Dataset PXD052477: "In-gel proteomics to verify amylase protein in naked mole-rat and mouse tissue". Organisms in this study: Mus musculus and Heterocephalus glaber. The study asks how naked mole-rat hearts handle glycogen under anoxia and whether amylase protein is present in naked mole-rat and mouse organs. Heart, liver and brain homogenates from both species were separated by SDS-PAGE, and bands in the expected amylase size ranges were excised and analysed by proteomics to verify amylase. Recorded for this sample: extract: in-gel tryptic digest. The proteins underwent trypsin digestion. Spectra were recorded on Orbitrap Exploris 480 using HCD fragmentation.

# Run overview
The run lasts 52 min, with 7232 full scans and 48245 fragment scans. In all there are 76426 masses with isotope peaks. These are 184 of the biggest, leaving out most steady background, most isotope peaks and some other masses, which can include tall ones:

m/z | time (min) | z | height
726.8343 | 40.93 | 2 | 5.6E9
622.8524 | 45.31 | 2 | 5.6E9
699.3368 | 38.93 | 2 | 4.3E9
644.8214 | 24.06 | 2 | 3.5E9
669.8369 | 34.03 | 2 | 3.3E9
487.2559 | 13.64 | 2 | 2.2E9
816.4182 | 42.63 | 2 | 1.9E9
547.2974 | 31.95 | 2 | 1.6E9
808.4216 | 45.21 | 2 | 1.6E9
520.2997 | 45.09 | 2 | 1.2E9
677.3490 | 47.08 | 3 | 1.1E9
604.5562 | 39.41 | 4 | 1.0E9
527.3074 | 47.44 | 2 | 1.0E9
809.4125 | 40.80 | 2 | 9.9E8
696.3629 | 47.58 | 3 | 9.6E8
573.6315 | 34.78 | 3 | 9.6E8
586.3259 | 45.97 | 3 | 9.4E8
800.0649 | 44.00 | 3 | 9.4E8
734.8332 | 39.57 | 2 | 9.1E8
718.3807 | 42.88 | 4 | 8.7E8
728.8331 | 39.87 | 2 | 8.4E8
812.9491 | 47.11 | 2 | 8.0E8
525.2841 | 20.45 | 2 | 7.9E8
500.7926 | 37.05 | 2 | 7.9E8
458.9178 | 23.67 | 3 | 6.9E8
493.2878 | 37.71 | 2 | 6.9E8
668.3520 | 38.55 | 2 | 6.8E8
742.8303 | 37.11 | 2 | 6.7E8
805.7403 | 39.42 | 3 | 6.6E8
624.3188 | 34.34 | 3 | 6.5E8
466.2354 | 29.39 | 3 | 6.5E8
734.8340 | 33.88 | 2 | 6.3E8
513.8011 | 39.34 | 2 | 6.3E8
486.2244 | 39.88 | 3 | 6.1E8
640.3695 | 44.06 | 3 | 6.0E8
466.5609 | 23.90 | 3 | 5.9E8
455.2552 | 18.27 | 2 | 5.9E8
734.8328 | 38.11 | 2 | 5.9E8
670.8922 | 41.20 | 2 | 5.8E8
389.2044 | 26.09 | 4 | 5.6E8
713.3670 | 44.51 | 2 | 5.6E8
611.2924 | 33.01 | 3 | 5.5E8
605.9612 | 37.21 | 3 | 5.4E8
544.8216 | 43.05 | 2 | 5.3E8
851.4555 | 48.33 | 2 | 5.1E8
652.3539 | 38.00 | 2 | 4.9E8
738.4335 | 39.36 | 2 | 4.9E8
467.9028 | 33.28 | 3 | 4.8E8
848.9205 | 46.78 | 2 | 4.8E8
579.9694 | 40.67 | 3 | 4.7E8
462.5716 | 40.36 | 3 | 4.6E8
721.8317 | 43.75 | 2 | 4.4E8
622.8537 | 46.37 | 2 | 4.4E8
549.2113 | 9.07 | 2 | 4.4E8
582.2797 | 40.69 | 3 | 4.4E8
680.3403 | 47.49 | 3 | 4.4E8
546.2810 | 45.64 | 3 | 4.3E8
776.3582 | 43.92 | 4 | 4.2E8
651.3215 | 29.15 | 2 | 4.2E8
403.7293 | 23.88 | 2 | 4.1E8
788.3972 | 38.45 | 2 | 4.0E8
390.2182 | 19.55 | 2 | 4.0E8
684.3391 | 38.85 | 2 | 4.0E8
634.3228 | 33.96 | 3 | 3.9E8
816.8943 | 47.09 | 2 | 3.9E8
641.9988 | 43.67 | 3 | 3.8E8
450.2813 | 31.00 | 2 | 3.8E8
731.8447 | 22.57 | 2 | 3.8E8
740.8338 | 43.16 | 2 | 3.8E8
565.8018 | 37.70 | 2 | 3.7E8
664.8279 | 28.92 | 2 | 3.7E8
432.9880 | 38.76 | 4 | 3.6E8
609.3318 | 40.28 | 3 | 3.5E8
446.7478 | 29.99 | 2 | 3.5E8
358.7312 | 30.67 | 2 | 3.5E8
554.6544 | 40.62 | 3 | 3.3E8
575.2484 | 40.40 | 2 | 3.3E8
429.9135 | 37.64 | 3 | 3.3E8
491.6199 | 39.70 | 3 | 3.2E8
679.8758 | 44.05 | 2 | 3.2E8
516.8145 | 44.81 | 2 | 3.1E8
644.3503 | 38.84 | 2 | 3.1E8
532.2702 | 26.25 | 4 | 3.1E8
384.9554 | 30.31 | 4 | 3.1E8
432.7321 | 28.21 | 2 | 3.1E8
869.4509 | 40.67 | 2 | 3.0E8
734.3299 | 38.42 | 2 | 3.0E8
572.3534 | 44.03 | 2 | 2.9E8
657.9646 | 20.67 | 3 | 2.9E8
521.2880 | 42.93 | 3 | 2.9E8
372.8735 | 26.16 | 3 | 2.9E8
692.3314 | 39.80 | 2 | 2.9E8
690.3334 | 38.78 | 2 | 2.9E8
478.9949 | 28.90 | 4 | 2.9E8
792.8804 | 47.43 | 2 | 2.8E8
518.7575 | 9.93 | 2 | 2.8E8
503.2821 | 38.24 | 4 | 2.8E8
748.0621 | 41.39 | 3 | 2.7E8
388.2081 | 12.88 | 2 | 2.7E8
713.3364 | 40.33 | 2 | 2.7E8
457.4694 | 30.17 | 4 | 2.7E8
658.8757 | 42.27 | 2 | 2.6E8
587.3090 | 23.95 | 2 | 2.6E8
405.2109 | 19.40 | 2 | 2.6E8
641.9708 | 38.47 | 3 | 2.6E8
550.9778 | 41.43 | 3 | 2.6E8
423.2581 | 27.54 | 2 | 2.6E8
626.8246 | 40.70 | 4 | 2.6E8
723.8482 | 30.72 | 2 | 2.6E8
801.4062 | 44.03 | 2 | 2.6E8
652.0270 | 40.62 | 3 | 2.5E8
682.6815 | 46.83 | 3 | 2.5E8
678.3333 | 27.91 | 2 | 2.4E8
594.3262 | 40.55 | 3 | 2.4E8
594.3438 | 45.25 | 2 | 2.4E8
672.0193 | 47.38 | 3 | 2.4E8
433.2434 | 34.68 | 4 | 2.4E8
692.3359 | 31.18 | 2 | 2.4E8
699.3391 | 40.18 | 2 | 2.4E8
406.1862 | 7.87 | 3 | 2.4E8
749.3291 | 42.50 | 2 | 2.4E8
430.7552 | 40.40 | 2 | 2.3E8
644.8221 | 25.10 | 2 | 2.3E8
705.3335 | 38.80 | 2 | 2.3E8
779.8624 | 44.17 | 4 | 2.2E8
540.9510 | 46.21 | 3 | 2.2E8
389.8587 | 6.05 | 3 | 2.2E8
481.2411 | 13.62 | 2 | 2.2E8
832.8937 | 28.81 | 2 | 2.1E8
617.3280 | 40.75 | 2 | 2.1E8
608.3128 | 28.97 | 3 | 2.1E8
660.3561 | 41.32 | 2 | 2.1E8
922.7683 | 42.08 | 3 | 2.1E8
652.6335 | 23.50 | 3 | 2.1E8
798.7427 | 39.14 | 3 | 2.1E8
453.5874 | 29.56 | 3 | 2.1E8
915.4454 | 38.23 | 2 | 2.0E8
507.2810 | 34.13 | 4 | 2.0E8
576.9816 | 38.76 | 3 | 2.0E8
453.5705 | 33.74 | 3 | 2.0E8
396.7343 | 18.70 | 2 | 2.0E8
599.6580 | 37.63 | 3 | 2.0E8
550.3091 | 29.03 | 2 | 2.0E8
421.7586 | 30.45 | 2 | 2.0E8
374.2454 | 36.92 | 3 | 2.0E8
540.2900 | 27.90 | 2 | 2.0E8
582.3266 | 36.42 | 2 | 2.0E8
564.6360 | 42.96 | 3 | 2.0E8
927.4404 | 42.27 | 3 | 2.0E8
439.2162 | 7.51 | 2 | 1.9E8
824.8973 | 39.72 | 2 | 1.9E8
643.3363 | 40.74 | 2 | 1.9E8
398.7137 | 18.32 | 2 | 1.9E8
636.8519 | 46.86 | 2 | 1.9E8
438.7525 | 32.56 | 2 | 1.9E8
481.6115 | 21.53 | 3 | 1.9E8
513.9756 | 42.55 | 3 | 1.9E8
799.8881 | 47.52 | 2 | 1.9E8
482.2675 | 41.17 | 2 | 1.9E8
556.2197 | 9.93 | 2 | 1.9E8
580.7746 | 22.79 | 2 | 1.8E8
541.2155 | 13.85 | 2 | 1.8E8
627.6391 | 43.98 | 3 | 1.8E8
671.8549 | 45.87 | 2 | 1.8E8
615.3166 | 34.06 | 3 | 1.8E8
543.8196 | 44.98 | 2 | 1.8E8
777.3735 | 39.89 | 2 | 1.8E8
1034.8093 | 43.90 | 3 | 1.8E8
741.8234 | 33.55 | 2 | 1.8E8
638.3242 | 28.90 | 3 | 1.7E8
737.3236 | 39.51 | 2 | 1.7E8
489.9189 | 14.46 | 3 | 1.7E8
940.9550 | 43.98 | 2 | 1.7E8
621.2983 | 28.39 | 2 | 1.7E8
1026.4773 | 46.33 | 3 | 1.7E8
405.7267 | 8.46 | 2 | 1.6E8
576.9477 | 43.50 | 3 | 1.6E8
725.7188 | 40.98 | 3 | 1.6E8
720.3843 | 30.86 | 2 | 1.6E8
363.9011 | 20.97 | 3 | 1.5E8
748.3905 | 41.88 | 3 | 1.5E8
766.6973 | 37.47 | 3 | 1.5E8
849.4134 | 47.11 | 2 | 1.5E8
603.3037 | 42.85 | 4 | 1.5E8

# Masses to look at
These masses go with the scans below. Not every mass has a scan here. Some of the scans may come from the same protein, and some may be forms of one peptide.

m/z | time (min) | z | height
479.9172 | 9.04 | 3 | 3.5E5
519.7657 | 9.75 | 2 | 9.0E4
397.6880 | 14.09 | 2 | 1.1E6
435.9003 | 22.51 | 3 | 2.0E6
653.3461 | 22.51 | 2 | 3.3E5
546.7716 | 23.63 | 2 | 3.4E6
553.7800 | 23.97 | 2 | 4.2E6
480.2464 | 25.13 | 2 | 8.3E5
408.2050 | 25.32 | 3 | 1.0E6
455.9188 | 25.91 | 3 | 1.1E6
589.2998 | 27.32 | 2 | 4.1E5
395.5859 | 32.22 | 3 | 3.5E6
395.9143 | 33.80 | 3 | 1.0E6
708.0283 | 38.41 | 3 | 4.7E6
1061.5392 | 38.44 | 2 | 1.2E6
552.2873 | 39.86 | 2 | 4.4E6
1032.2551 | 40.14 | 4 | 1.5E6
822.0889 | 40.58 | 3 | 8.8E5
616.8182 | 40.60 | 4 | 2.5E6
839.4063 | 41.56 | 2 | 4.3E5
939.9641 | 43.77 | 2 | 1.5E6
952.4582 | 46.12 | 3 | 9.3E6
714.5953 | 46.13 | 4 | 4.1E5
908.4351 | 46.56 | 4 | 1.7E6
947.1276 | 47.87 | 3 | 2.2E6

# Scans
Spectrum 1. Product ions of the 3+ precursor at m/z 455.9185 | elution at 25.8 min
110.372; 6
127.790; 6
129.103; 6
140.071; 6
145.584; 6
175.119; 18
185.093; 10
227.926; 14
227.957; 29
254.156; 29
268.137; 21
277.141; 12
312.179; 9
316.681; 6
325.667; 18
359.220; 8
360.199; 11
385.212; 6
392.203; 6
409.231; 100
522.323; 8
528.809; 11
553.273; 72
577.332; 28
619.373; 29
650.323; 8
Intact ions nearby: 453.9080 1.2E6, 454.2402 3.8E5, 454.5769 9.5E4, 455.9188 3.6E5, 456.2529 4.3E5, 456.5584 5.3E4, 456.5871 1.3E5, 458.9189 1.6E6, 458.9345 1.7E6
Explained peaks:
m/z 175.119: y1
m/z 312.179: y2
m/z 409.231: y3
m/z 522.323: y4
m/z 619.373: y5
m/z 528.809: y9^2+
m/z 577.332: y10^2+
m/z 553.273: b5
m/z 277.141: b5^2+
m/z 650.323: b6
m/z 325.667: b6^2+
m/z 392.203: y3-17
m/z 268.137: b5-18^2+
m/z 185.093: a2
Peptide call: [-17.0265]-QTPSRPPPLPHR
Match probability: 0.99
Protein: KH domain-containing, RNA-binding, signal transduction-associated protein 1 (KHDRBS1, A0A0P6JCN4, Heterocephalus glaber)

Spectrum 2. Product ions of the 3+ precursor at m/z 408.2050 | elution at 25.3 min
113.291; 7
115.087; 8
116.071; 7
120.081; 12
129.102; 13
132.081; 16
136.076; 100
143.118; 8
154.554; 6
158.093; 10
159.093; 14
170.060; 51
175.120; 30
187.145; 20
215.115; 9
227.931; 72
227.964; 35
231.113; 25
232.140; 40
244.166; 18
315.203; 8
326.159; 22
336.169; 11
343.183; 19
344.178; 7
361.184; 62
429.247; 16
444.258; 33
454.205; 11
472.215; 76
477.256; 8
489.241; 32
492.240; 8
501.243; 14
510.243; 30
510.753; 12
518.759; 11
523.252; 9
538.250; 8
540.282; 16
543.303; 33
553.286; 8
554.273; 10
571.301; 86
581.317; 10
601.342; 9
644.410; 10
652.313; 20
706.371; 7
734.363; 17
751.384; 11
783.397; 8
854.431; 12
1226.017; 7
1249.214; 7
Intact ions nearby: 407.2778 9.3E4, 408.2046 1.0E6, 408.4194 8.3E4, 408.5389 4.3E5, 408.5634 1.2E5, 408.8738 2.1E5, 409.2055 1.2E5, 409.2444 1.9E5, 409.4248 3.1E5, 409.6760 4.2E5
Explained peaks:
m/z 175.120: y1
m/z 232.140: y2
m/z 361.184: y3
m/z 489.241: y4
m/z 652.313: y5
m/z 518.759: y8^2+
m/z 343.183: b2
m/z 571.301: b4
m/z 734.363: b5
m/z 158.093: y1-17
m/z 215.115: y2-17
m/z 472.215: y4-17
m/z 510.243: y8-17^2+
m/z 326.159: b2-17
m/z 553.286: b4-18
m/z 554.273: b4-17
m/z 543.303: a4
m/z 706.371: a5
m/z 136.076: immonium Y
m/z 159.093: immonium W
Peptide call: WRVEYQEGR
Match probability: 0.99
Protein: Adenylyl cyclase-associated protein (Cap2, A0AAX6PBB4, Heterocephalus glaber)

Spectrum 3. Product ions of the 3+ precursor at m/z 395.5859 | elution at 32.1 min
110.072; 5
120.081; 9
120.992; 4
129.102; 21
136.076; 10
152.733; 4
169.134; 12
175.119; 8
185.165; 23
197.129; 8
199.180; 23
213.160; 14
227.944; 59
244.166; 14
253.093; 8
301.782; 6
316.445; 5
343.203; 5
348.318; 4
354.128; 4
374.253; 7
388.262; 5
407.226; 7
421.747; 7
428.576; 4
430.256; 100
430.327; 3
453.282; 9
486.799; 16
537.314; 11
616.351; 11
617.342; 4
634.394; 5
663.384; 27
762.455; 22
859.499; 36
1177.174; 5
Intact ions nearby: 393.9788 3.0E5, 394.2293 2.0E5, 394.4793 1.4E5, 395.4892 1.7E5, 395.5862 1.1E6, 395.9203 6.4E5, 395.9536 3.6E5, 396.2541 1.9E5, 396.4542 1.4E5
Explained peaks:
m/z 244.166: y2
m/z 407.226: y3
m/z 663.384: y5
m/z 762.455: y6
m/z 859.499: y7
m/z 430.256: y7^2+
m/z 486.799: y8^2+
m/z 213.160: b2
m/z 129.102: y1-18
m/z 421.747: y7-17^2+
m/z 185.165: a2
m/z 169.134: internal PV-28
m/z 197.129: internal PV
m/z 453.282: internal PVKQ
m/z 616.351: internal PVKQY
m/z 136.076: immonium Y
Peptide call: VLIPVKQYPK
Match probability: 0.99
Protein: KH domain-containing, RNA-binding, signal transduction-associated protein 1 (KHDRBS1, A0A0P6JCN4, Heterocephalus glaber) (or a close relative)

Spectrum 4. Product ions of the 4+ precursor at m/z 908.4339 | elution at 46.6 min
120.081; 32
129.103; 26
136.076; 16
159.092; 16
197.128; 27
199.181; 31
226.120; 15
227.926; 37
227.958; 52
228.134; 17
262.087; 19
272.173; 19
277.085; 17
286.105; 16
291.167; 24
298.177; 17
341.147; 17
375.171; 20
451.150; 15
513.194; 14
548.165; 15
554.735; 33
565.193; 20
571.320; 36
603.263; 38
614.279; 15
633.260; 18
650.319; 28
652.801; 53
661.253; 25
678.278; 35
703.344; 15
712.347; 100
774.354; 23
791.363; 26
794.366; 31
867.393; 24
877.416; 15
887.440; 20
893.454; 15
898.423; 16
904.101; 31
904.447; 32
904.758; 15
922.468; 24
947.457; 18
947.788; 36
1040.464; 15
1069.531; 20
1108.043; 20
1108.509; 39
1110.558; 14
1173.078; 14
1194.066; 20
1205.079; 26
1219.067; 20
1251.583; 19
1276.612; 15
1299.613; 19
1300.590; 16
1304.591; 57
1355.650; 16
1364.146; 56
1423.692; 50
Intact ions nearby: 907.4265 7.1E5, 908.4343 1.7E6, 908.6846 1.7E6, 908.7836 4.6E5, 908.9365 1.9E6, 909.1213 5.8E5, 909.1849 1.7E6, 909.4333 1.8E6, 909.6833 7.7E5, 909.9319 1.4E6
Explained peaks:
m/z 291.167: y3
m/z 794.366: y7
m/z 922.468: y8
m/z 1069.531: y9
m/z 1423.692: y12
m/z 712.347: y12^2+
m/z 1108.043: y18^2+
m/z 1194.066: y20^2+
m/z 1251.583: y21^2+
m/z 877.416: y22^3+
m/z 1364.146: y23^2+
m/z 947.457: y24^3+
m/z 451.150: b4
m/z 565.193: b5
m/z 678.278: b6
m/z 791.363: b7
m/z 904.447: b8
m/z 129.103: y1-18
m/z 703.344: y12-18^2+
m/z 286.105: b3-18
m/z 548.165: b5-17
m/z 614.279: b6-64
m/z 661.253: b6-17
m/z 197.128: internal PV
m/z 226.120: internal PQ
m/z 228.134: internal NI
m/z 262.087: internal M[+15.9949]N
m/z 277.085: internal EM[+15.9949]
m/z 341.147: internal PQD
m/z 375.171: internal M[+15.9949]NI
m/z 513.194: internal PQDGD
m/z 120.081: immonium F
m/z 136.076: immonium Y
m/z 159.092: immonium W
m/z 947.788: y24^3+ iso1
Peptide call: SSEM[+15.9949]NILIPQDGDYREFPVPEQFKTTWDGSK
Match probability: 0.90
Protein: Adenylyl cyclase-associated protein (Cap2, A0AAX6PBB4, Heterocephalus glaber)

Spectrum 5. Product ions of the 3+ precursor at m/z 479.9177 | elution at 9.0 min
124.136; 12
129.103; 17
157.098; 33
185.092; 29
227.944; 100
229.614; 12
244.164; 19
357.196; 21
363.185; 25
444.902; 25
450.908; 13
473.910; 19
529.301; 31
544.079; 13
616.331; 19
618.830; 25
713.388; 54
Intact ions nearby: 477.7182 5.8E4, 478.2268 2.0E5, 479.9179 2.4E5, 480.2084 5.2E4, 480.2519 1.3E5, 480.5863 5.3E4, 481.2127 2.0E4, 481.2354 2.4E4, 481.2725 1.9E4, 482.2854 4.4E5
Explained peaks:
m/z 244.164: y2
m/z 529.301: y5
m/z 616.331: y6
m/z 713.388: y7
m/z 357.196: y7^2+
m/z 450.908: y13^3+
m/z 185.092: b2
m/z 363.185: b7^2+
m/z 129.103: y1-18
m/z 157.098: a2
m/z 473.910: precursor-18^3+
Peptide call: SPSKSHTPSPTSPK
Match probability: 0.90
Protein: Adenylyl cyclase-associated protein (Cap2, A0AAX6PBB4, Heterocephalus glaber)

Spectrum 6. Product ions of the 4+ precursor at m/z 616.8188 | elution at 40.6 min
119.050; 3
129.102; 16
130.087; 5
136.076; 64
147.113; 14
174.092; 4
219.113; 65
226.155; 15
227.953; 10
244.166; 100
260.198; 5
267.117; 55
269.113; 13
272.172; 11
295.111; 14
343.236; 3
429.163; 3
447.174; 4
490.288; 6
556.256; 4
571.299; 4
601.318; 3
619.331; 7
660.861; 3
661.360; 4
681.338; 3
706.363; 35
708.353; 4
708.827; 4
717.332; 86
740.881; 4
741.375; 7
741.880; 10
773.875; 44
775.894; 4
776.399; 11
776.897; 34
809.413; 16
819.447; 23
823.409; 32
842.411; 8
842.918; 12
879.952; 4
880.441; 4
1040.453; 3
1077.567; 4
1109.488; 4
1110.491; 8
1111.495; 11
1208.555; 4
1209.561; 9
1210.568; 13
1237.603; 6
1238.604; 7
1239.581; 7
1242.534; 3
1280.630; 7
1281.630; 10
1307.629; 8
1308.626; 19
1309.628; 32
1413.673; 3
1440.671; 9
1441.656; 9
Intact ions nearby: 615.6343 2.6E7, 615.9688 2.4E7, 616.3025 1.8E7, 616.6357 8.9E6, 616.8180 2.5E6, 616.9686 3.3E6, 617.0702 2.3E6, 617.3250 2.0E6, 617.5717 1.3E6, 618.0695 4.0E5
Explained peaks:
m/z 147.113: y1
m/z 260.198: y2
m/z 490.288: y4
m/z 619.331: y5
m/z 706.363: y6
m/z 819.447: y7
m/z 571.299: b4
m/z 717.332: b11^2+
m/z 773.875: b12^2+
m/z 823.409: b13^2+
m/z 879.952: b14^2+
m/z 129.102: y1-18
m/z 130.087: y1-17
m/z 601.318: y5-18
m/z 447.174: internal SETE
m/z 136.076: immonium Y
Peptide call: WRVEYQEGRNDLVISETELK
Match probability: 0.90
Protein: Adenylyl cyclase-associated protein (Cap2, A0AAX6PBB4, Heterocephalus glaber)

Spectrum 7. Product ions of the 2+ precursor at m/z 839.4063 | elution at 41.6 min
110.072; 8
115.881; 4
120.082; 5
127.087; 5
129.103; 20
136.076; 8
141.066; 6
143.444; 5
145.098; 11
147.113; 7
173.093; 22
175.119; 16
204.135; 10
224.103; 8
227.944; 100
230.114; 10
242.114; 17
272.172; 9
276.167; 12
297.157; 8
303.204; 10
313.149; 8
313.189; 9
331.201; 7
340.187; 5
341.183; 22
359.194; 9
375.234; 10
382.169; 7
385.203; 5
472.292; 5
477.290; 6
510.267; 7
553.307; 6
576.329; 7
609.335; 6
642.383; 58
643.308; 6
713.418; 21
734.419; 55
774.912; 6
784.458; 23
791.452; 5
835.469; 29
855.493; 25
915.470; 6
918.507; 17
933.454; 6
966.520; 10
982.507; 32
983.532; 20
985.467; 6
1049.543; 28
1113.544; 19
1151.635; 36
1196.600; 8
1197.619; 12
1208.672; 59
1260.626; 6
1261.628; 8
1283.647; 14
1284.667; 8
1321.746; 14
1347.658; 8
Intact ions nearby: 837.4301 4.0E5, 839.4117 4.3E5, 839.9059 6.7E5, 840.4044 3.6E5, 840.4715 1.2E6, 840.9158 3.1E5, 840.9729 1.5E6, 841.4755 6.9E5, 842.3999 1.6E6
Explained peaks:
m/z 175.119: y1
m/z 276.167: y2
m/z 375.234: y3
m/z 734.419: y6
m/z 835.469: y7
m/z 982.507: y8
m/z 1113.544: y9
m/z 1260.626: y10
m/z 1347.658: y11
m/z 173.093: b2
m/z 230.114: b3
m/z 918.507: y8-64
m/z 1049.543: y9-64
m/z 1283.647: y11-64
m/z 313.149: b4-18
m/z 145.098: a2
m/z 120.082: immonium F
m/z 136.076: immonium Y
m/z 1261.628: y10 iso1
Peptide call: TAGTSFMM[+15.9949]TPYVVTR
Match probability: 0.85
Competing matches: TAGTSFM[+15.9949]MTPYVVTR (prob. 0.10)
Protein: Mitogen-activated protein kinase 10 (Mapk10, Q61831, Mus musculus) (or a close relative)

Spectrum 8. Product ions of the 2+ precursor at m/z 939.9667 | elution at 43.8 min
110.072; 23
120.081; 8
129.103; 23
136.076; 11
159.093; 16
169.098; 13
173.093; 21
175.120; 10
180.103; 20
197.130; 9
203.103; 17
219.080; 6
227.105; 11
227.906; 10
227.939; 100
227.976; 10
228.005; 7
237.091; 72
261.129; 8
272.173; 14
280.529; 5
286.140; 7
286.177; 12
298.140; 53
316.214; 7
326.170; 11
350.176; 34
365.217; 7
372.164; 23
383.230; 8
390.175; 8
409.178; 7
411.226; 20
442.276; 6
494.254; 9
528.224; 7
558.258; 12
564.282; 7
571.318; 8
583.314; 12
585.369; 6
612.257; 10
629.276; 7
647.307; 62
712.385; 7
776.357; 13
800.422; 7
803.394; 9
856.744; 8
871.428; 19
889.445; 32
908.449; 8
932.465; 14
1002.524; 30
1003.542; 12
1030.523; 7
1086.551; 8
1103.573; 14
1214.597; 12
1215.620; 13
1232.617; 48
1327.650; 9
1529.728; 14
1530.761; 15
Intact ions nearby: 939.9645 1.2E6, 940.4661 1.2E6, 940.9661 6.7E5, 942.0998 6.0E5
Explained peaks:
m/z 237.091: y2
m/z 350.176: y3
m/z 647.307: y6
m/z 203.103: b2
m/z 776.357: b7
m/z 889.445: b8
m/z 1002.524: b9
m/z 1103.573: b10
m/z 1232.617: b11
m/z 173.093: y2-64
m/z 219.080: y2-18
m/z 286.177: y3-64
m/z 871.428: b8-18
m/z 1086.551: b10-17
m/z 1214.597: b11-18
m/z 298.140: internal EPA
m/z 411.226: internal PAEI
m/z 558.258: internal PAEIM[+15.9949]
m/z 159.093: immonium W
Peptide call: TTWDGSKLITEPAEIM[+15.9949]A
Match probability: 0.99
Protein: Adenylyl cyclase-associated protein (Cap2, A0AAX6PBB4, Heterocephalus glaber)

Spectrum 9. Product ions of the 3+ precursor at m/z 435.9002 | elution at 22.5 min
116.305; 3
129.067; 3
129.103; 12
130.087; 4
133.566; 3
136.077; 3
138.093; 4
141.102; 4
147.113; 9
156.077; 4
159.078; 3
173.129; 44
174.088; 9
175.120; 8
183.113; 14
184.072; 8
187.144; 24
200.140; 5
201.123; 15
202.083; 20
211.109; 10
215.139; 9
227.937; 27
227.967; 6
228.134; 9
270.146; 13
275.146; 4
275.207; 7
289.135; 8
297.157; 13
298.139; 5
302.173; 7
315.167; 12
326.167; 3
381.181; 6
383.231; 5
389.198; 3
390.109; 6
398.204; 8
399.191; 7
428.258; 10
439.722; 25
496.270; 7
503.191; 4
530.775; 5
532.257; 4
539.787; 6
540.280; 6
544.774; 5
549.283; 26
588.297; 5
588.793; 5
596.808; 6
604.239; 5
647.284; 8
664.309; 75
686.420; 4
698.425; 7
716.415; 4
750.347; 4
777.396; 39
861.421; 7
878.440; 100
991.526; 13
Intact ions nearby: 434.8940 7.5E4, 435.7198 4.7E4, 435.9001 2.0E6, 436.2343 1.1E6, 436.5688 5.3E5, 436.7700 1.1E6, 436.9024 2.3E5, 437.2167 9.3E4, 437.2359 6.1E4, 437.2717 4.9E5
Explained peaks:
m/z 147.113: y1
m/z 275.207: y2
m/z 549.283: y4
m/z 275.146: y4^2+
m/z 664.309: y5
m/z 777.396: y6
m/z 389.198: y6^2+
m/z 878.440: y7
m/z 439.722: y7^2+
m/z 991.526: y8
m/z 496.270: y8^2+
m/z 539.787: y9^2+
m/z 596.808: y10^2+
m/z 398.204: y10^3+
m/z 228.134: b2
m/z 315.167: b3
m/z 428.258: b4
m/z 129.103: y1-18
m/z 130.087: y1-17
m/z 532.257: y4-17
m/z 647.284: y5-17
m/z 861.421: y7-17
m/z 530.775: y9-18^2+
m/z 588.297: y10-17^2+
m/z 211.109: b2-17
m/z 297.157: b3-18
m/z 298.139: b3-17
m/z 200.140: a2
m/z 173.129: internal SI-28
m/z 174.088: internal NS-28
m/z 183.113: internal SI-18
m/z 184.072: internal NS-18
m/z 187.144: internal IT-28
m/z 201.123: internal SI
m/z 202.083: internal NS
m/z 215.139: internal IT
m/z 289.135: internal C[+57.0215]K
m/z 302.173: internal SIT
m/z 390.109: internal DNC[+57.0215]
m/z 503.191: internal IDNC[+57.0215]
m/z 588.793: y10-17^2+ iso1
Peptide call: INSITIDNC[+57.0215]KK
Match probability: 0.99
Protein: Adenylyl cyclase-associated protein (Cap2, A0AAX6PBB4, Heterocephalus glaber)

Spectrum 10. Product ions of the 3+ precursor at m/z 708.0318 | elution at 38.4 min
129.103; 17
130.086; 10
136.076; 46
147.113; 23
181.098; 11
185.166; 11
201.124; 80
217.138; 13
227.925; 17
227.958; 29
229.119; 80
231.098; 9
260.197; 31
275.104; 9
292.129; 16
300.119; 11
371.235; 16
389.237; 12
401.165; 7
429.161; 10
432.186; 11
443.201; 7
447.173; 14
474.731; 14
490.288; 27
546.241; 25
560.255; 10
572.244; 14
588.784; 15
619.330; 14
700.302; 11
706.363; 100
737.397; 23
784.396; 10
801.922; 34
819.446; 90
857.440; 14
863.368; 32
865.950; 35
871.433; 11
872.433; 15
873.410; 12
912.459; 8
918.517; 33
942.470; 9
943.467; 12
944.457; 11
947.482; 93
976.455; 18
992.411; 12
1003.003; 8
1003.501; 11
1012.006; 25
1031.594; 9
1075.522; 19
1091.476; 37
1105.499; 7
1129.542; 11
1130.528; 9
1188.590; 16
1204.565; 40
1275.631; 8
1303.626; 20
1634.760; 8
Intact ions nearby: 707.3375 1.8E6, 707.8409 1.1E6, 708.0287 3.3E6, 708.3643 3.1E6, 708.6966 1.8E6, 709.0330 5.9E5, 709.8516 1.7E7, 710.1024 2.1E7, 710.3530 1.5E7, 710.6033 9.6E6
Compared with scan 6, the neutral mass is about 342.17 Da lighter. Shared peaks include that scan's y1, y2, y4, y5, y6 and y7. Moved by the same mass, divided by the ion's charge: scan 6's b4 to 229.119 (b2 here), b11^2+ to 546.241 (b9^2+ here).
Explained peaks:
m/z 147.113: y1
m/z 260.197: y2
m/z 389.237: y3
m/z 490.288: y4
m/z 619.330: y5
m/z 706.363: y6
m/z 819.446: y7
m/z 918.517: y8
m/z 1031.594: y9
m/z 737.397: y13^2+
m/z 801.922: y14^2+
m/z 865.950: y15^2+
m/z 947.482: y16^2+
m/z 1012.006: y17^2+
m/z 229.119: b2
m/z 976.455: b8
m/z 1091.476: b9
m/z 546.241: b9^2+
m/z 1204.565: b10
m/z 1303.626: b11
m/z 129.103: y1-18
m/z 130.086: y1-17
m/z 857.440: y15-17^2+
m/z 1003.003: y17-18^2+
m/z 201.124: a2
m/z 1275.631: a11
m/z 231.098: internal ET
m/z 292.129: internal YQ
m/z 443.201: internal GRND
m/z 447.173: internal SETE
m/z 136.076: immonium Y
m/z 1003.501: y17-18^2+ iso1
Peptide call: VEYQEGRNDLVISETELK
Match probability: 0.99
Protein: Adenylyl cyclase-associated protein (Cap2, A0AAX6PBB4, Heterocephalus glaber)

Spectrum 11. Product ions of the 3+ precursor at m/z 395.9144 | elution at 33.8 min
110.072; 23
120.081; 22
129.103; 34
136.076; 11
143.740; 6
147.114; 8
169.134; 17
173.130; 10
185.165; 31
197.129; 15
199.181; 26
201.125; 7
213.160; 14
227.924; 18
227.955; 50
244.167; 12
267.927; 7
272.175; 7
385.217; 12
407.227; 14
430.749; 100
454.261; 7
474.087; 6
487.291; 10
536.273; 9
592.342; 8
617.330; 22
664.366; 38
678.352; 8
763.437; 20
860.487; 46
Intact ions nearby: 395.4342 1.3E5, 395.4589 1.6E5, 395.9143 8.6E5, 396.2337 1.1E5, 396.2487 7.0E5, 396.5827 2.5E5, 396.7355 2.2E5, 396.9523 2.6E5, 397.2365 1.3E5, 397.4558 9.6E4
Compared with scan 3, this peptide measures about 0.99 Da heavier. Recurring here: scan 3's b2, y2 and y3. Moved by the same mass, divided by the ion's charge: scan 3's y5 to 664.366, y6 to 763.437, y7 to 860.487, y7^2+ to 430.749, y8^2+ to 487.291.
Explained peaks:
m/z 147.114: y1
m/z 244.167: y2
m/z 407.227: y3
m/z 536.273: y4
m/z 664.366: y5
m/z 763.437: y6
m/z 860.487: y7
m/z 430.749: y7^2+
m/z 487.291: y8^2+
m/z 213.160: b2
m/z 129.103: y1-18
m/z 185.165: a2
m/z 169.134: internal PV-28
m/z 197.129: internal PV
m/z 617.330: internal PVKQ[+0.9840]Y
m/z 136.076: immonium Y
Peptide call: VLIPVKQ[+0.9840]YPK
Match probability: 0.99
Protein: KH domain-containing, RNA-binding, signal transduction-associated protein 1 (KHDRBS1, A0A0P6JCN4, Heterocephalus glaber) (or a close relative)

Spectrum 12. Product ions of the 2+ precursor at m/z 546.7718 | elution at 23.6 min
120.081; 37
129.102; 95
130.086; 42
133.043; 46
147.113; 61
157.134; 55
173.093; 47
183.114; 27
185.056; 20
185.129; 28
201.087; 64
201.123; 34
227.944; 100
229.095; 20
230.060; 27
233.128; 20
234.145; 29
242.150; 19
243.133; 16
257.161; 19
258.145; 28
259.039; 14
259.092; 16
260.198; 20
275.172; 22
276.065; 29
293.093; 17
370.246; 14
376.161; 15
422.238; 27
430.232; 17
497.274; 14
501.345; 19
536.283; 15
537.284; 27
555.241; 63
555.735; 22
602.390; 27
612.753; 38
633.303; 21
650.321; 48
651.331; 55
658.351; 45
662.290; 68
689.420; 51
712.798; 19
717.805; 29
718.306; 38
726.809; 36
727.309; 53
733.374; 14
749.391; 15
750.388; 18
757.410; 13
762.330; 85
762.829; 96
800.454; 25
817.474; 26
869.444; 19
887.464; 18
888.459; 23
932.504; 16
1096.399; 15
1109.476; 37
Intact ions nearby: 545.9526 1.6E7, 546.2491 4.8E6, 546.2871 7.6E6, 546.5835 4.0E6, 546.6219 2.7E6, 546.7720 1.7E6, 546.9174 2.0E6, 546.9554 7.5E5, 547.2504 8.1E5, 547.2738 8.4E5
Explained peaks:
m/z 147.113: y1
m/z 260.198: y2
m/z 501.345: y4
m/z 602.390: y5
m/z 689.420: y6
m/z 817.474: y7
m/z 932.504: y8
m/z 276.065: b2
m/z 129.102: y1-18
m/z 130.086: y1-17
m/z 370.246: y3-18
m/z 800.454: y7-17
m/z 133.043: a1
Peptide call: C[+57.0215]DQSTLQIK
Match probability: 0.99
Protein: Adenylyl cyclase-associated protein (Cap2, A0AAX6PBB4, Heterocephalus glaber)
Apparently also in the isolation window: KKELEEEVNNFQK, 3+, precursor 545.62. Ions: y2 275.172, y3 422.238, y4 536.283, y6 749.391, b6 757.410

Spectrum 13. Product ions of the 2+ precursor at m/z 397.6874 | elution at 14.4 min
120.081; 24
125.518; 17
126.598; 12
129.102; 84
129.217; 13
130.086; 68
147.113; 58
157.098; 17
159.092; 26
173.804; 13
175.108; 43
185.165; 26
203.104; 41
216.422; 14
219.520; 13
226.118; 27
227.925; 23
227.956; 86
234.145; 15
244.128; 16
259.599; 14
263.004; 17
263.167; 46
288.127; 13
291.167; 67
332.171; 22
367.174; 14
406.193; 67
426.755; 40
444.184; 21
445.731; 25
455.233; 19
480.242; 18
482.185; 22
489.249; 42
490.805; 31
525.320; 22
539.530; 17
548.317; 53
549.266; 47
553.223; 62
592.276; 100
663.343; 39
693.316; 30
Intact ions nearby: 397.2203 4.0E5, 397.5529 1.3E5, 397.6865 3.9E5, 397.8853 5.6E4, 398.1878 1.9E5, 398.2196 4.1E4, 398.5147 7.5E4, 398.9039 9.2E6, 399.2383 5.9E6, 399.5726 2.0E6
Explained peaks:
m/z 147.113: y1
m/z 234.145: y2
m/z 291.167: y3
m/z 406.193: y4
m/z 592.276: y5
m/z 693.316: y6
m/z 203.104: b2
m/z 129.102: y1-18
m/z 130.086: y1-17
m/z 288.127: y5-17^2+
m/z 175.108: a2
m/z 159.092: immonium W
Peptide call: TTWDGSK
Match probability: 0.99
Protein: Adenylyl cyclase-associated protein (Cap2, A0AAX6PBB4, Heterocephalus glaber)

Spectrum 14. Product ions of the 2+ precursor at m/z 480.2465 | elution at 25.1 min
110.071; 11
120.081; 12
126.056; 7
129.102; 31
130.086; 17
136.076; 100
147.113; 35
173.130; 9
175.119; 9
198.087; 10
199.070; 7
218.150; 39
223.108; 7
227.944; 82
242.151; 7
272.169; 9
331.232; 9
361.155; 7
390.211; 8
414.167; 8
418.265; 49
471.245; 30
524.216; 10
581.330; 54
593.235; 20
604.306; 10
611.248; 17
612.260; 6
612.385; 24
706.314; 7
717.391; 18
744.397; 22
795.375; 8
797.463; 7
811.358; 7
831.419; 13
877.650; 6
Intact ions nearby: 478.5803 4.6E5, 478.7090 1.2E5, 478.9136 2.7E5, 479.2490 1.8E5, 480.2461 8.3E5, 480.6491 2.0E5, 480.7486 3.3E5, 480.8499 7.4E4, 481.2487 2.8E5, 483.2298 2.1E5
Explained peaks:
m/z 147.113: y1
m/z 218.150: y2
m/z 331.232: y3
m/z 418.265: y4
m/z 581.330: y5
m/z 744.397: y6
m/z 831.419: y7
m/z 129.102: y1-18
m/z 130.086: y1-17
m/z 198.087: b2-18
m/z 199.070: b2-17
m/z 361.155: b3-18
m/z 524.216: b4-18
m/z 611.248: b5-18
m/z 795.375: b7-18
m/z 471.245: precursor-18^2+
m/z 414.167: internal SYY
m/z 136.076: immonium Y
Peptide call: QSYYSIAK
Match probability: 0.99
Protein: Cullin-associated NEDD8-dissociated protein 1 (Cand1, Q6ZQ38, Mus musculus)

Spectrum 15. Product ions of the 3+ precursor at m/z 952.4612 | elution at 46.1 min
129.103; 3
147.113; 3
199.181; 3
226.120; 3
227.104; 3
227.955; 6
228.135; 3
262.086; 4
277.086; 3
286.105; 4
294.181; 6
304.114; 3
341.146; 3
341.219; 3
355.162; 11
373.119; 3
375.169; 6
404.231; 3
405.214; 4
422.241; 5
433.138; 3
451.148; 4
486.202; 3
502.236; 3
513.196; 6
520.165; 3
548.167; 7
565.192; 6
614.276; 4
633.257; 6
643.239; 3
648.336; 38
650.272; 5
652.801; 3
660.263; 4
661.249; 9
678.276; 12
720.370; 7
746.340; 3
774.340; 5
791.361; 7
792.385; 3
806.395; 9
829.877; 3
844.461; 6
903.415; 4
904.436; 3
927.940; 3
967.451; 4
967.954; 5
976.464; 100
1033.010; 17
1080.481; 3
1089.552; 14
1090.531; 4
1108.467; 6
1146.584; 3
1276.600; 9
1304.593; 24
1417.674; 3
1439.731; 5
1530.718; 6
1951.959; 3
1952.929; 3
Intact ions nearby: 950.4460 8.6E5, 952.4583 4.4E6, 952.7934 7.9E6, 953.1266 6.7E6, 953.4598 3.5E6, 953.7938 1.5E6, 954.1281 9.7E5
Relative to scan 4, this peptide measures about 775.34 Da lighter. Recurring here: that scan's b4, b5, b6, b7 and b8. Shifted by that mass, divided by the ion's charge: that scan's y9 to 294.181 (y2 here), y12 to 648.336 (y5 here), y18^2+ to 720.370 (y11^2+ here), y20^2+ to 806.395 (y13^2+ here), y23^2+ to 976.464 (y16^2+ here).
Explained peaks:
m/z 147.113: y1
m/z 294.181: y2
m/z 422.241: y3
m/z 648.336: y5
m/z 844.461: y7
m/z 1439.731: y11
m/z 720.370: y11^2+
m/z 806.395: y13^2+
m/z 927.940: y15^2+
m/z 976.464: y16^2+
m/z 1033.010: y17^2+
m/z 1089.552: y18^2+
m/z 304.114: b3
m/z 451.148: b4
m/z 565.192: b5
m/z 678.276: b6
m/z 791.361: b7
m/z 904.436: b8
m/z 129.103: y1-18
m/z 404.231: y3-18
m/z 405.214: y3-17
m/z 967.451: y16-18^2+
m/z 967.954: y16-17^2+
m/z 286.105: b3-18
m/z 433.138: b4-18
m/z 548.167: b5-17
m/z 614.276: b6-64
m/z 660.263: b6-18
m/z 661.249: b6-17
m/z 774.340: b7-17
m/z 226.120: internal PQ
m/z 227.104: internal PE
m/z 228.135: internal NI
m/z 262.086: internal M[+15.9949]N
m/z 277.086: internal EM[+15.9949]
m/z 341.146: internal PQD
m/z 341.219: internal NIL
m/z 355.162: internal PEQ
m/z 375.169: internal M[+15.9949]NI
m/z 513.196: internal PQDGD
Peptide call: SSEM[+15.9949]NILIPQDGDYREFPVPEQFK
Match probability: 0.99
Protein: Adenylyl cyclase-associated protein (Cap2, A0AAX6PBB4, Heterocephalus glaber)

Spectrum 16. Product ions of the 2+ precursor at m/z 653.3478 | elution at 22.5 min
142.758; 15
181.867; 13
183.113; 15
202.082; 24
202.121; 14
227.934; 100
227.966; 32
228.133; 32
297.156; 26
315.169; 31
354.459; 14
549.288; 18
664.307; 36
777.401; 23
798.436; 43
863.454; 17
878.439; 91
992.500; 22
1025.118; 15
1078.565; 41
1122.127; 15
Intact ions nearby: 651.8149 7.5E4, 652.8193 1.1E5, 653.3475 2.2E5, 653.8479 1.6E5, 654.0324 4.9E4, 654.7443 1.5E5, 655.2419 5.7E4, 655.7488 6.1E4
Same neutral mass as scan 9, at another charge and at about the same time. Recurring here: scan 9's b2, b3, y4, y5, y6 and y7.
Explained peaks:
m/z 549.288: y4
m/z 664.307: y5
m/z 777.401: y6
m/z 878.439: y7
m/z 1078.565: y9
m/z 228.133: b2
m/z 315.169: b3
m/z 297.156: b3-18
m/z 202.082: internal NS
Peptide call: INSITIDNC[+57.0215]KK
Match probability: 0.99
Protein: Adenylyl cyclase-associated protein (Cap2, A0AAX6PBB4, Heterocephalus glaber)

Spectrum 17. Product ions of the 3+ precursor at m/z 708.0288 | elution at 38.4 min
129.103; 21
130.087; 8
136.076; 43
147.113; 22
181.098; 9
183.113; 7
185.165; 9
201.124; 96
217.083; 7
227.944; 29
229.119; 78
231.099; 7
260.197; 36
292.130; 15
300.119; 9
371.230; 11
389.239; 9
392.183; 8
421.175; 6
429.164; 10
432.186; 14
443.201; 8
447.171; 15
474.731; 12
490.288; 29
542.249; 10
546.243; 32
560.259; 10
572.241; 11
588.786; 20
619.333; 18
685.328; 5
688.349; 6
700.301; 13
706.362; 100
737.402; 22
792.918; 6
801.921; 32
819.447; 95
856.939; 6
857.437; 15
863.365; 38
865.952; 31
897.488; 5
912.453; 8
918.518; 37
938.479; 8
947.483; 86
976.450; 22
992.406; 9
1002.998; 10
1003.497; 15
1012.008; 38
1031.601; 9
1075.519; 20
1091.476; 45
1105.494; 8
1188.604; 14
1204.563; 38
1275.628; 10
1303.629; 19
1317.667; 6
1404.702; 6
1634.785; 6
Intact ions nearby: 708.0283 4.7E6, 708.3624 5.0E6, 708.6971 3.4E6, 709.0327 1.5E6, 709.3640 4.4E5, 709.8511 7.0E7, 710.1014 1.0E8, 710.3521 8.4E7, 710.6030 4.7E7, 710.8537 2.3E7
The same precursor as scan 10 and at about the same time. The peaks in common include scan 10's y7, y8, y9, y13^2+, y14^2+, y15^2+, y16^2+ and y17^2+.
Explained peaks:
m/z 147.113: y1
m/z 260.197: y2
m/z 389.239: y3
m/z 490.288: y4
m/z 619.333: y5
m/z 706.362: y6
m/z 819.447: y7
m/z 918.518: y8
m/z 1031.601: y9
m/z 737.402: y13^2+
m/z 801.921: y14^2+
m/z 865.952: y15^2+
m/z 947.483: y16^2+
m/z 1012.008: y17^2+
m/z 229.119: b2
m/z 392.183: b3
m/z 976.450: b8
m/z 1091.476: b9
m/z 546.243: b9^2+
m/z 1204.563: b10
m/z 1303.629: b11
m/z 129.103: y1-18
m/z 130.087: y1-17
m/z 371.230: y3-18
m/z 688.349: y6-18
m/z 792.918: y14-18^2+
m/z 856.939: y15-18^2+
m/z 857.437: y15-17^2+
m/z 938.479: y16-18^2+
m/z 1002.998: y17-18^2+
m/z 1003.497: y17-17^2+
m/z 201.124: a2
m/z 1275.628: a11
m/z 217.083: internal SE
m/z 231.099: internal ET
m/z 292.130: internal YQ
m/z 421.175: internal EYQ
m/z 443.201: internal GRND
m/z 447.171: internal SETE
m/z 136.076: immonium Y
Peptide call: VEYQEGRNDLVISETELK
Match probability: 0.99
Protein: Adenylyl cyclase-associated protein (Cap2, A0AAX6PBB4, Heterocephalus glaber)

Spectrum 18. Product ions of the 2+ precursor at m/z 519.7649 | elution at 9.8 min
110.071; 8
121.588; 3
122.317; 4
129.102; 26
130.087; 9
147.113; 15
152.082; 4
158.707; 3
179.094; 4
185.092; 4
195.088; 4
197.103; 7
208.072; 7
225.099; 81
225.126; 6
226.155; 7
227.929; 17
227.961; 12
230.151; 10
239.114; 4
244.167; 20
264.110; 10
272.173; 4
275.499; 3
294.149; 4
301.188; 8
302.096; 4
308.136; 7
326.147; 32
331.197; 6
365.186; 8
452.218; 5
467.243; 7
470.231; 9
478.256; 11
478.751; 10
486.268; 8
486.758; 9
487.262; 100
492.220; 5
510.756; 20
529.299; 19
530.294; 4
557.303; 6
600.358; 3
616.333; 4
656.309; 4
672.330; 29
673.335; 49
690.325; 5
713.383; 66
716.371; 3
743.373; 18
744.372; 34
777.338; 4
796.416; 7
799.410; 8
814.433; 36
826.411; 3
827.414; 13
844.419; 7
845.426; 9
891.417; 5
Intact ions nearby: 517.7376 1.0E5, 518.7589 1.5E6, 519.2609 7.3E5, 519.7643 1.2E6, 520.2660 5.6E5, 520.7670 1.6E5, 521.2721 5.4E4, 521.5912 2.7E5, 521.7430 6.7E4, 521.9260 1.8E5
Against scan 5, the neutral mass is about 399.22 Da lighter. Shared peaks include that scan's y2, y5, y6 and y7.
Explained peaks:
m/z 147.113: y1
m/z 244.167: y2
m/z 331.197: y3
m/z 529.299: y5
m/z 616.333: y6
m/z 713.383: y7
m/z 814.433: y8
m/z 225.099: b2
m/z 326.147: b3
m/z 129.102: y1-18
m/z 130.087: y1-17
m/z 226.155: y2-18
m/z 796.416: y8-18
m/z 467.243: y9-18^2+
m/z 308.136: b3-18
m/z 492.220: b5-18
m/z 690.325: b7-18
m/z 197.103: a2
m/z 510.756: precursor-18^2+
m/z 185.092: internal PS
m/z 239.114: internal HT
m/z 110.071: immonium H
Peptide call: SHTPSPTSPK
Match probability: 0.99
Protein: Adenylyl cyclase-associated protein (Cap2, A0AAX6PBB4, Heterocephalus glaber)
Apparently also in the isolation window: RLTDADAM[+15.9949]K, 2+, precursor 518.76. Ions: y2 294.149, y3 365.186, b4 486.268, b5 557.303, b6 672.330, b7 743.373

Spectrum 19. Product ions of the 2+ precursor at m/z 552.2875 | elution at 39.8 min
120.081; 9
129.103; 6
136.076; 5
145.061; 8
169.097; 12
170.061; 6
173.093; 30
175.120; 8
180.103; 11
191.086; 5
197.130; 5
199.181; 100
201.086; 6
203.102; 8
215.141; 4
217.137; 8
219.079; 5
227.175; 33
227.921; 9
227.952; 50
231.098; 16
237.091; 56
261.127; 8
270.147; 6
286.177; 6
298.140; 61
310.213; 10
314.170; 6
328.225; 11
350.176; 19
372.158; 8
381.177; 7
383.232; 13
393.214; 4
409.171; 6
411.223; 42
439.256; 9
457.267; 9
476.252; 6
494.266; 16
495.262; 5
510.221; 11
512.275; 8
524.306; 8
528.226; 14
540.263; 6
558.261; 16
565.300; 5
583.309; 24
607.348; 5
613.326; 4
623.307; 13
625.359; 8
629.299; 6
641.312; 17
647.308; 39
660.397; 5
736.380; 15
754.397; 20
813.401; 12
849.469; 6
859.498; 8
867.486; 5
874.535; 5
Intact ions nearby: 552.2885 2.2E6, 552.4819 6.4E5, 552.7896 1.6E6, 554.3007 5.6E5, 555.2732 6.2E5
Compared with scan 8, the neutral mass is about 775.36 Da lighter. Recurring here: that scan's y2, y3 and y6. Shifted by that mass: scan 8's b11 to 457.267 (b4 here).
Explained peaks:
m/z 237.091: y2
m/z 350.176: y3
m/z 647.308: y6
m/z 227.175: b2
m/z 328.225: b3
m/z 457.267: b4
m/z 625.359: b6
m/z 754.397: b7
m/z 867.486: b8
m/z 173.093: y2-64
m/z 219.079: y2-18
m/z 286.177: y3-64
m/z 583.309: y6-64
m/z 629.299: y6-18
m/z 813.401: y8-64
m/z 310.213: b3-18
m/z 439.256: b4-18
m/z 607.348: b6-18
m/z 736.380: b7-18
m/z 849.469: b8-18
m/z 199.181: a2
m/z 298.140: internal EPA
m/z 314.170: internal AEI
m/z 411.223: internal PAEI
m/z 558.261: internal PAEIM[+15.9949]
Peptide call: LITEPAEIM[+15.9949]A
Match probability: 0.99
Protein: Adenylyl cyclase-associated protein (Cap2, A0AAX6PBB4, Heterocephalus glaber)

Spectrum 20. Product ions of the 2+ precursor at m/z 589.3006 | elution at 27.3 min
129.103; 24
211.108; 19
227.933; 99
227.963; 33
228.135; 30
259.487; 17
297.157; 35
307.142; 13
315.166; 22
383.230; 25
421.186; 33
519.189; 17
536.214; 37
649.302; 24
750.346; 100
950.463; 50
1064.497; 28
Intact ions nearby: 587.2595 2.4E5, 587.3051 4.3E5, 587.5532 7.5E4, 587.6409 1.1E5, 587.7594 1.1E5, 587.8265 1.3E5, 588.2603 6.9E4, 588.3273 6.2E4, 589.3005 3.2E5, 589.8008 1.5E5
Against scan 9, this peptide measures about 128.09 Da lighter. Recurring here: scan 9's b2 and b3. Moved by the same mass: that scan's y4 to 421.186 (y3 here), y5 to 536.214 (y4 here), y6 to 649.302 (y5 here), y7 to 750.346 (y6 here).
Explained peaks:
m/z 307.142: y2
m/z 421.186: y3
m/z 536.214: y4
m/z 649.302: y5
m/z 750.346: y6
m/z 950.463: y8
m/z 1064.497: y9
m/z 228.135: b2
m/z 315.166: b3
m/z 129.103: y1-18
m/z 519.189: y4-17
m/z 211.108: b2-17
m/z 297.157: b3-18
Peptide call: INSITIDNC[+57.0215]K
Match probability: 0.99
Protein: Adenylyl cyclase-associated protein (Cap2, A0AAX6PBB4, Heterocephalus glaber)

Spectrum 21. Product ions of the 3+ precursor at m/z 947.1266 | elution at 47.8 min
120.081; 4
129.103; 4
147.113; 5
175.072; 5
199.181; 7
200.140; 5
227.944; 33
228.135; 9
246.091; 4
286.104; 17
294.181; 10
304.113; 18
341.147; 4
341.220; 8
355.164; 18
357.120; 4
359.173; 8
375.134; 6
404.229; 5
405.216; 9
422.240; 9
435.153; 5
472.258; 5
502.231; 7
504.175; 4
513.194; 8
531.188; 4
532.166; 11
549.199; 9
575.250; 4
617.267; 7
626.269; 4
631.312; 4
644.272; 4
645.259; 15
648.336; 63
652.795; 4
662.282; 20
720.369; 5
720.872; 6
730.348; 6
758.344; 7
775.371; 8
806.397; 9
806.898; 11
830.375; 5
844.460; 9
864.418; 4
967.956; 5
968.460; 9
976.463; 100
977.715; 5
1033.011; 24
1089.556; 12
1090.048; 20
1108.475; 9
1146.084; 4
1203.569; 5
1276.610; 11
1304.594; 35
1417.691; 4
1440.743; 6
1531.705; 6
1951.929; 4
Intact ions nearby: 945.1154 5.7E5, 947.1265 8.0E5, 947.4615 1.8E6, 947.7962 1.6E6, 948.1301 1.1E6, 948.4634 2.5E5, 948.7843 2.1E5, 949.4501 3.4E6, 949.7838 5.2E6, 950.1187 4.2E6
Against scan 15, the neutral mass is about 16.00 Da lighter. Recurring here: scan 15's y3, y5, y7, y11^2+, y13^2+, y16^2+, y17^2+ and y18^2+. Moved by the same mass: that scan's b4 to 435.153, b5 to 549.199, b6 to 662.282, b7 to 775.371.
Explained peaks:
m/z 147.113: y1
m/z 294.181: y2
m/z 422.240: y3
m/z 648.336: y5
m/z 844.460: y7
m/z 720.369: y11^2+
m/z 806.397: y13^2+
m/z 1951.929: y16
m/z 976.463: y16^2+
m/z 1033.011: y17^2+
m/z 1089.556: y18^2+
m/z 1146.084: y19^2+
m/z 175.072: b2
m/z 304.113: b3
m/z 435.153: b4
m/z 549.199: b5
m/z 662.282: b6
m/z 775.371: b7
m/z 129.103: y1-18
m/z 404.229: y3-18
m/z 405.216: y3-17
m/z 631.312: y5-17
m/z 967.956: y16-17^2+
m/z 286.104: b3-18
m/z 531.188: b5-18
m/z 532.166: b5-17
m/z 644.272: b6-18
m/z 645.259: b6-17
m/z 758.344: b7-17
m/z 200.140: internal NI-28
m/z 228.135: internal NI
m/z 246.091: internal MN
m/z 341.147: internal PQD
m/z 341.220: internal NIL
m/z 355.164: internal PEQ
m/z 359.173: internal MNI
m/z 375.134: internal EMN
m/z 472.258: internal MNIL
m/z 502.231: internal PEQF
m/z 513.194: internal PQDGD
m/z 120.081: immonium F
m/z 720.872: y11^2+ iso1
m/z 806.898: y13^2+ iso1
m/z 968.460: y16-17^2+ iso1
Peptide call: SSEMNILIPQDGDYREFPVPEQFK
Match probability: 0.99
Protein: Adenylyl cyclase-associated protein (Cap2, A0AAX6PBB4, Heterocephalus glaber)

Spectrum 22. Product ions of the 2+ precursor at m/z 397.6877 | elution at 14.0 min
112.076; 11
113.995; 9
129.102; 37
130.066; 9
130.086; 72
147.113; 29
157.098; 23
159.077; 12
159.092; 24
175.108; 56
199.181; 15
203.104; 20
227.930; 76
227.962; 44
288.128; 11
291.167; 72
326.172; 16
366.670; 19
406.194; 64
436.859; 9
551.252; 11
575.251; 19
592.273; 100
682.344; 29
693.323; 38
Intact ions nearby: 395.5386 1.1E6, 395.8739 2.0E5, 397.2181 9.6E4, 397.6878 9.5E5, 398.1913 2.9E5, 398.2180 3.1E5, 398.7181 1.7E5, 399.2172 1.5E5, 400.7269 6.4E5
Same precursor as scan 13 and at about the same time. The peaks in common include scan 13's b2, y1, y3, y4, y5 and y6.
Explained peaks:
m/z 147.113: y1
m/z 291.167: y3
m/z 406.194: y4
m/z 592.273: y5
m/z 693.323: y6
m/z 203.104: b2
m/z 129.102: y1-18
m/z 130.086: y1-17
m/z 575.251: y5-17
m/z 288.128: y5-17^2+
m/z 175.108: a2
m/z 159.092: immonium W
Peptide call: TTWDGSK
Match probability: 0.99
Protein: Adenylyl cyclase-associated protein (Cap2, A0AAX6PBB4, Heterocephalus glaber)

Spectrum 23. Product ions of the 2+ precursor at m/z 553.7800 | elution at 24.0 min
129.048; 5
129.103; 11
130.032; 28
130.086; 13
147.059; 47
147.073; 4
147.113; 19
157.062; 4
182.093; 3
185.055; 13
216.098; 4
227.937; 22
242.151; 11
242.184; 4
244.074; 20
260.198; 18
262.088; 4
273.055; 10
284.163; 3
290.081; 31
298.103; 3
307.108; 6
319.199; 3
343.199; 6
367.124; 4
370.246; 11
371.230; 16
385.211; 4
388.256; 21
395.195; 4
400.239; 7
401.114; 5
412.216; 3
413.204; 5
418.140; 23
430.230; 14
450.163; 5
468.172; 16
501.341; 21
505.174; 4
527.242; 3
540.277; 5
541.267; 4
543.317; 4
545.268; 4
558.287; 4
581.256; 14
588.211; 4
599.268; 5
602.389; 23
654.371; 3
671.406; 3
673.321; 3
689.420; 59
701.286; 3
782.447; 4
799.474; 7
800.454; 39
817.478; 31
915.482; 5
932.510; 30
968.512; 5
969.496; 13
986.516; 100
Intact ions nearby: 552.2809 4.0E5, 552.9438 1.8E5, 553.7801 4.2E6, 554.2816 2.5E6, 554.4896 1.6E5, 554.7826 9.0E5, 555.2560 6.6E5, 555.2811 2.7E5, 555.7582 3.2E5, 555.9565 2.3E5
Against scan 12, this peptide measures about 14.02 Da heavier. The peaks in common include scan 12's y1, y2, y4, y5, y6, y7 and y8. Shifted by that mass: scan 12's b2 to 290.081.
Explained peaks:
m/z 147.113: y1
m/z 260.198: y2
m/z 388.256: y3
m/z 501.341: y4
m/z 602.389: y5
m/z 689.420: y6
m/z 817.478: y7
m/z 932.510: y8
m/z 290.081: b2
m/z 418.140: b3
m/z 505.174: b4
m/z 129.103: y1-18
m/z 130.086: y1-17
m/z 370.246: y3-18
m/z 371.230: y3-17
m/z 671.406: y6-18
m/z 799.474: y7-18
m/z 800.454: y7-17
m/z 400.239: y7-18^2+
m/z 915.482: y8-17
m/z 401.114: b3-17
m/z 588.211: b5-18
m/z 701.286: b6-18
m/z 147.059: a1
m/z 262.088: a2
m/z 545.268: precursor-17^2+
m/z 216.098: internal QS
m/z 242.151: internal LQ
m/z 343.199: internal TLQ
m/z 430.230: internal QSTL
Peptide call: C[+71.0371]DQSTLQIK
Match probability: 0.90
Protein: Adenylyl cyclase-associated protein (Cap2, A0AAX6PBB4, Heterocephalus glaber)

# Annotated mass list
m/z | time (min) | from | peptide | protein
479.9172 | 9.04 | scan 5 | SPSKSHTPSPTSPK | Cap2
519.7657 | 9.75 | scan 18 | SHTPSPTSPK | Cap2
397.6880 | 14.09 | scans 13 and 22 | TTWDGSK | Cap2
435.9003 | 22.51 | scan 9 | INSITIDNC[+57.0215]KK | Cap2
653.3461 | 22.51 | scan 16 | INSITIDNC[+57.0215]KK | Cap2
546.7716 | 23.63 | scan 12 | C[+57.0215]DQSTLQIK | Cap2
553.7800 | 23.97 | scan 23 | C[+71.0371]DQSTLQIK | Cap2
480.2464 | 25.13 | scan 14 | QSYYSIAK | Cand1
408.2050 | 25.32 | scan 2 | WRVEYQEGR | Cap2
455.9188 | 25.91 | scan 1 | [-17.0265]-QTPSRPPPLPHR | KHDRBS1
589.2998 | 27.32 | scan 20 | INSITIDNC[+57.0215]K | Cap2
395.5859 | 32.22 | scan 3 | VLIPVKQYPK | KHDRBS1 (or a close relative)
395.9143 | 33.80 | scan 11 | VLIPVKQ[+0.9840]YPK | KHDRBS1 (or a close relative)
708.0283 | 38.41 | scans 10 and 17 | VEYQEGRNDLVISETELK | Cap2
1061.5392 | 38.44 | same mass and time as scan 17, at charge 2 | VEYQEGRNDLVISETELK | Cap2
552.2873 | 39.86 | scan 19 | LITEPAEIM[+15.9949]A | Cap2
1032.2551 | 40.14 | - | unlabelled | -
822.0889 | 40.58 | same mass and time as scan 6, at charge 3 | WRVEYQEGRNDLVISETELK | Cap2
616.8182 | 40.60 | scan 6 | WRVEYQEGRNDLVISETELK | Cap2
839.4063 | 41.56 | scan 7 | TAGTSFMM[+15.9949]TPYVVTR (site uncertain) | Mapk10 (or a close relative)
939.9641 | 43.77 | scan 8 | TTWDGSKLITEPAEIM[+15.9949]A | Cap2
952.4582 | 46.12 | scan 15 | SSEM[+15.9949]NILIPQDGDYREFPVPEQFK | Cap2
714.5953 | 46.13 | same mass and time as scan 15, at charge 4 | SSEM[+15.9949]NILIPQDGDYREFPVPEQFK | Cap2
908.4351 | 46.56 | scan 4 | SSEM[+15.9949]NILIPQDGDYREFPVPEQFKTTWDGSK | Cap2
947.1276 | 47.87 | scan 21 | SSEMNILIPQDGDYREFPVPEQFK | Cap2

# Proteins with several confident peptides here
- Scans 1, 3 and 11: 2 peptides of KH domain-containing, RNA-binding, signal transduction-associated protein 1 (KHDRBS1, A0A0P6JCN4, Heterocephalus glaber). These scans cover residues 32-43 and 160-169 of its 443 residues. 1 of the peptides could also come from a close relative.
- Scans 2, 4, 5, 6, 8, 9, 10, 12, 13, 15, 16, 17, 18, 19, 20, 21, 22 and 23: 13 peptides of Adenylyl cyclase-associated protein (Cap2, A0AAX6PBB4, Heterocephalus glaber). These scans cover residues 300-313, 331-350, 358-366, 369-379 and 436-476 of its 476 residues.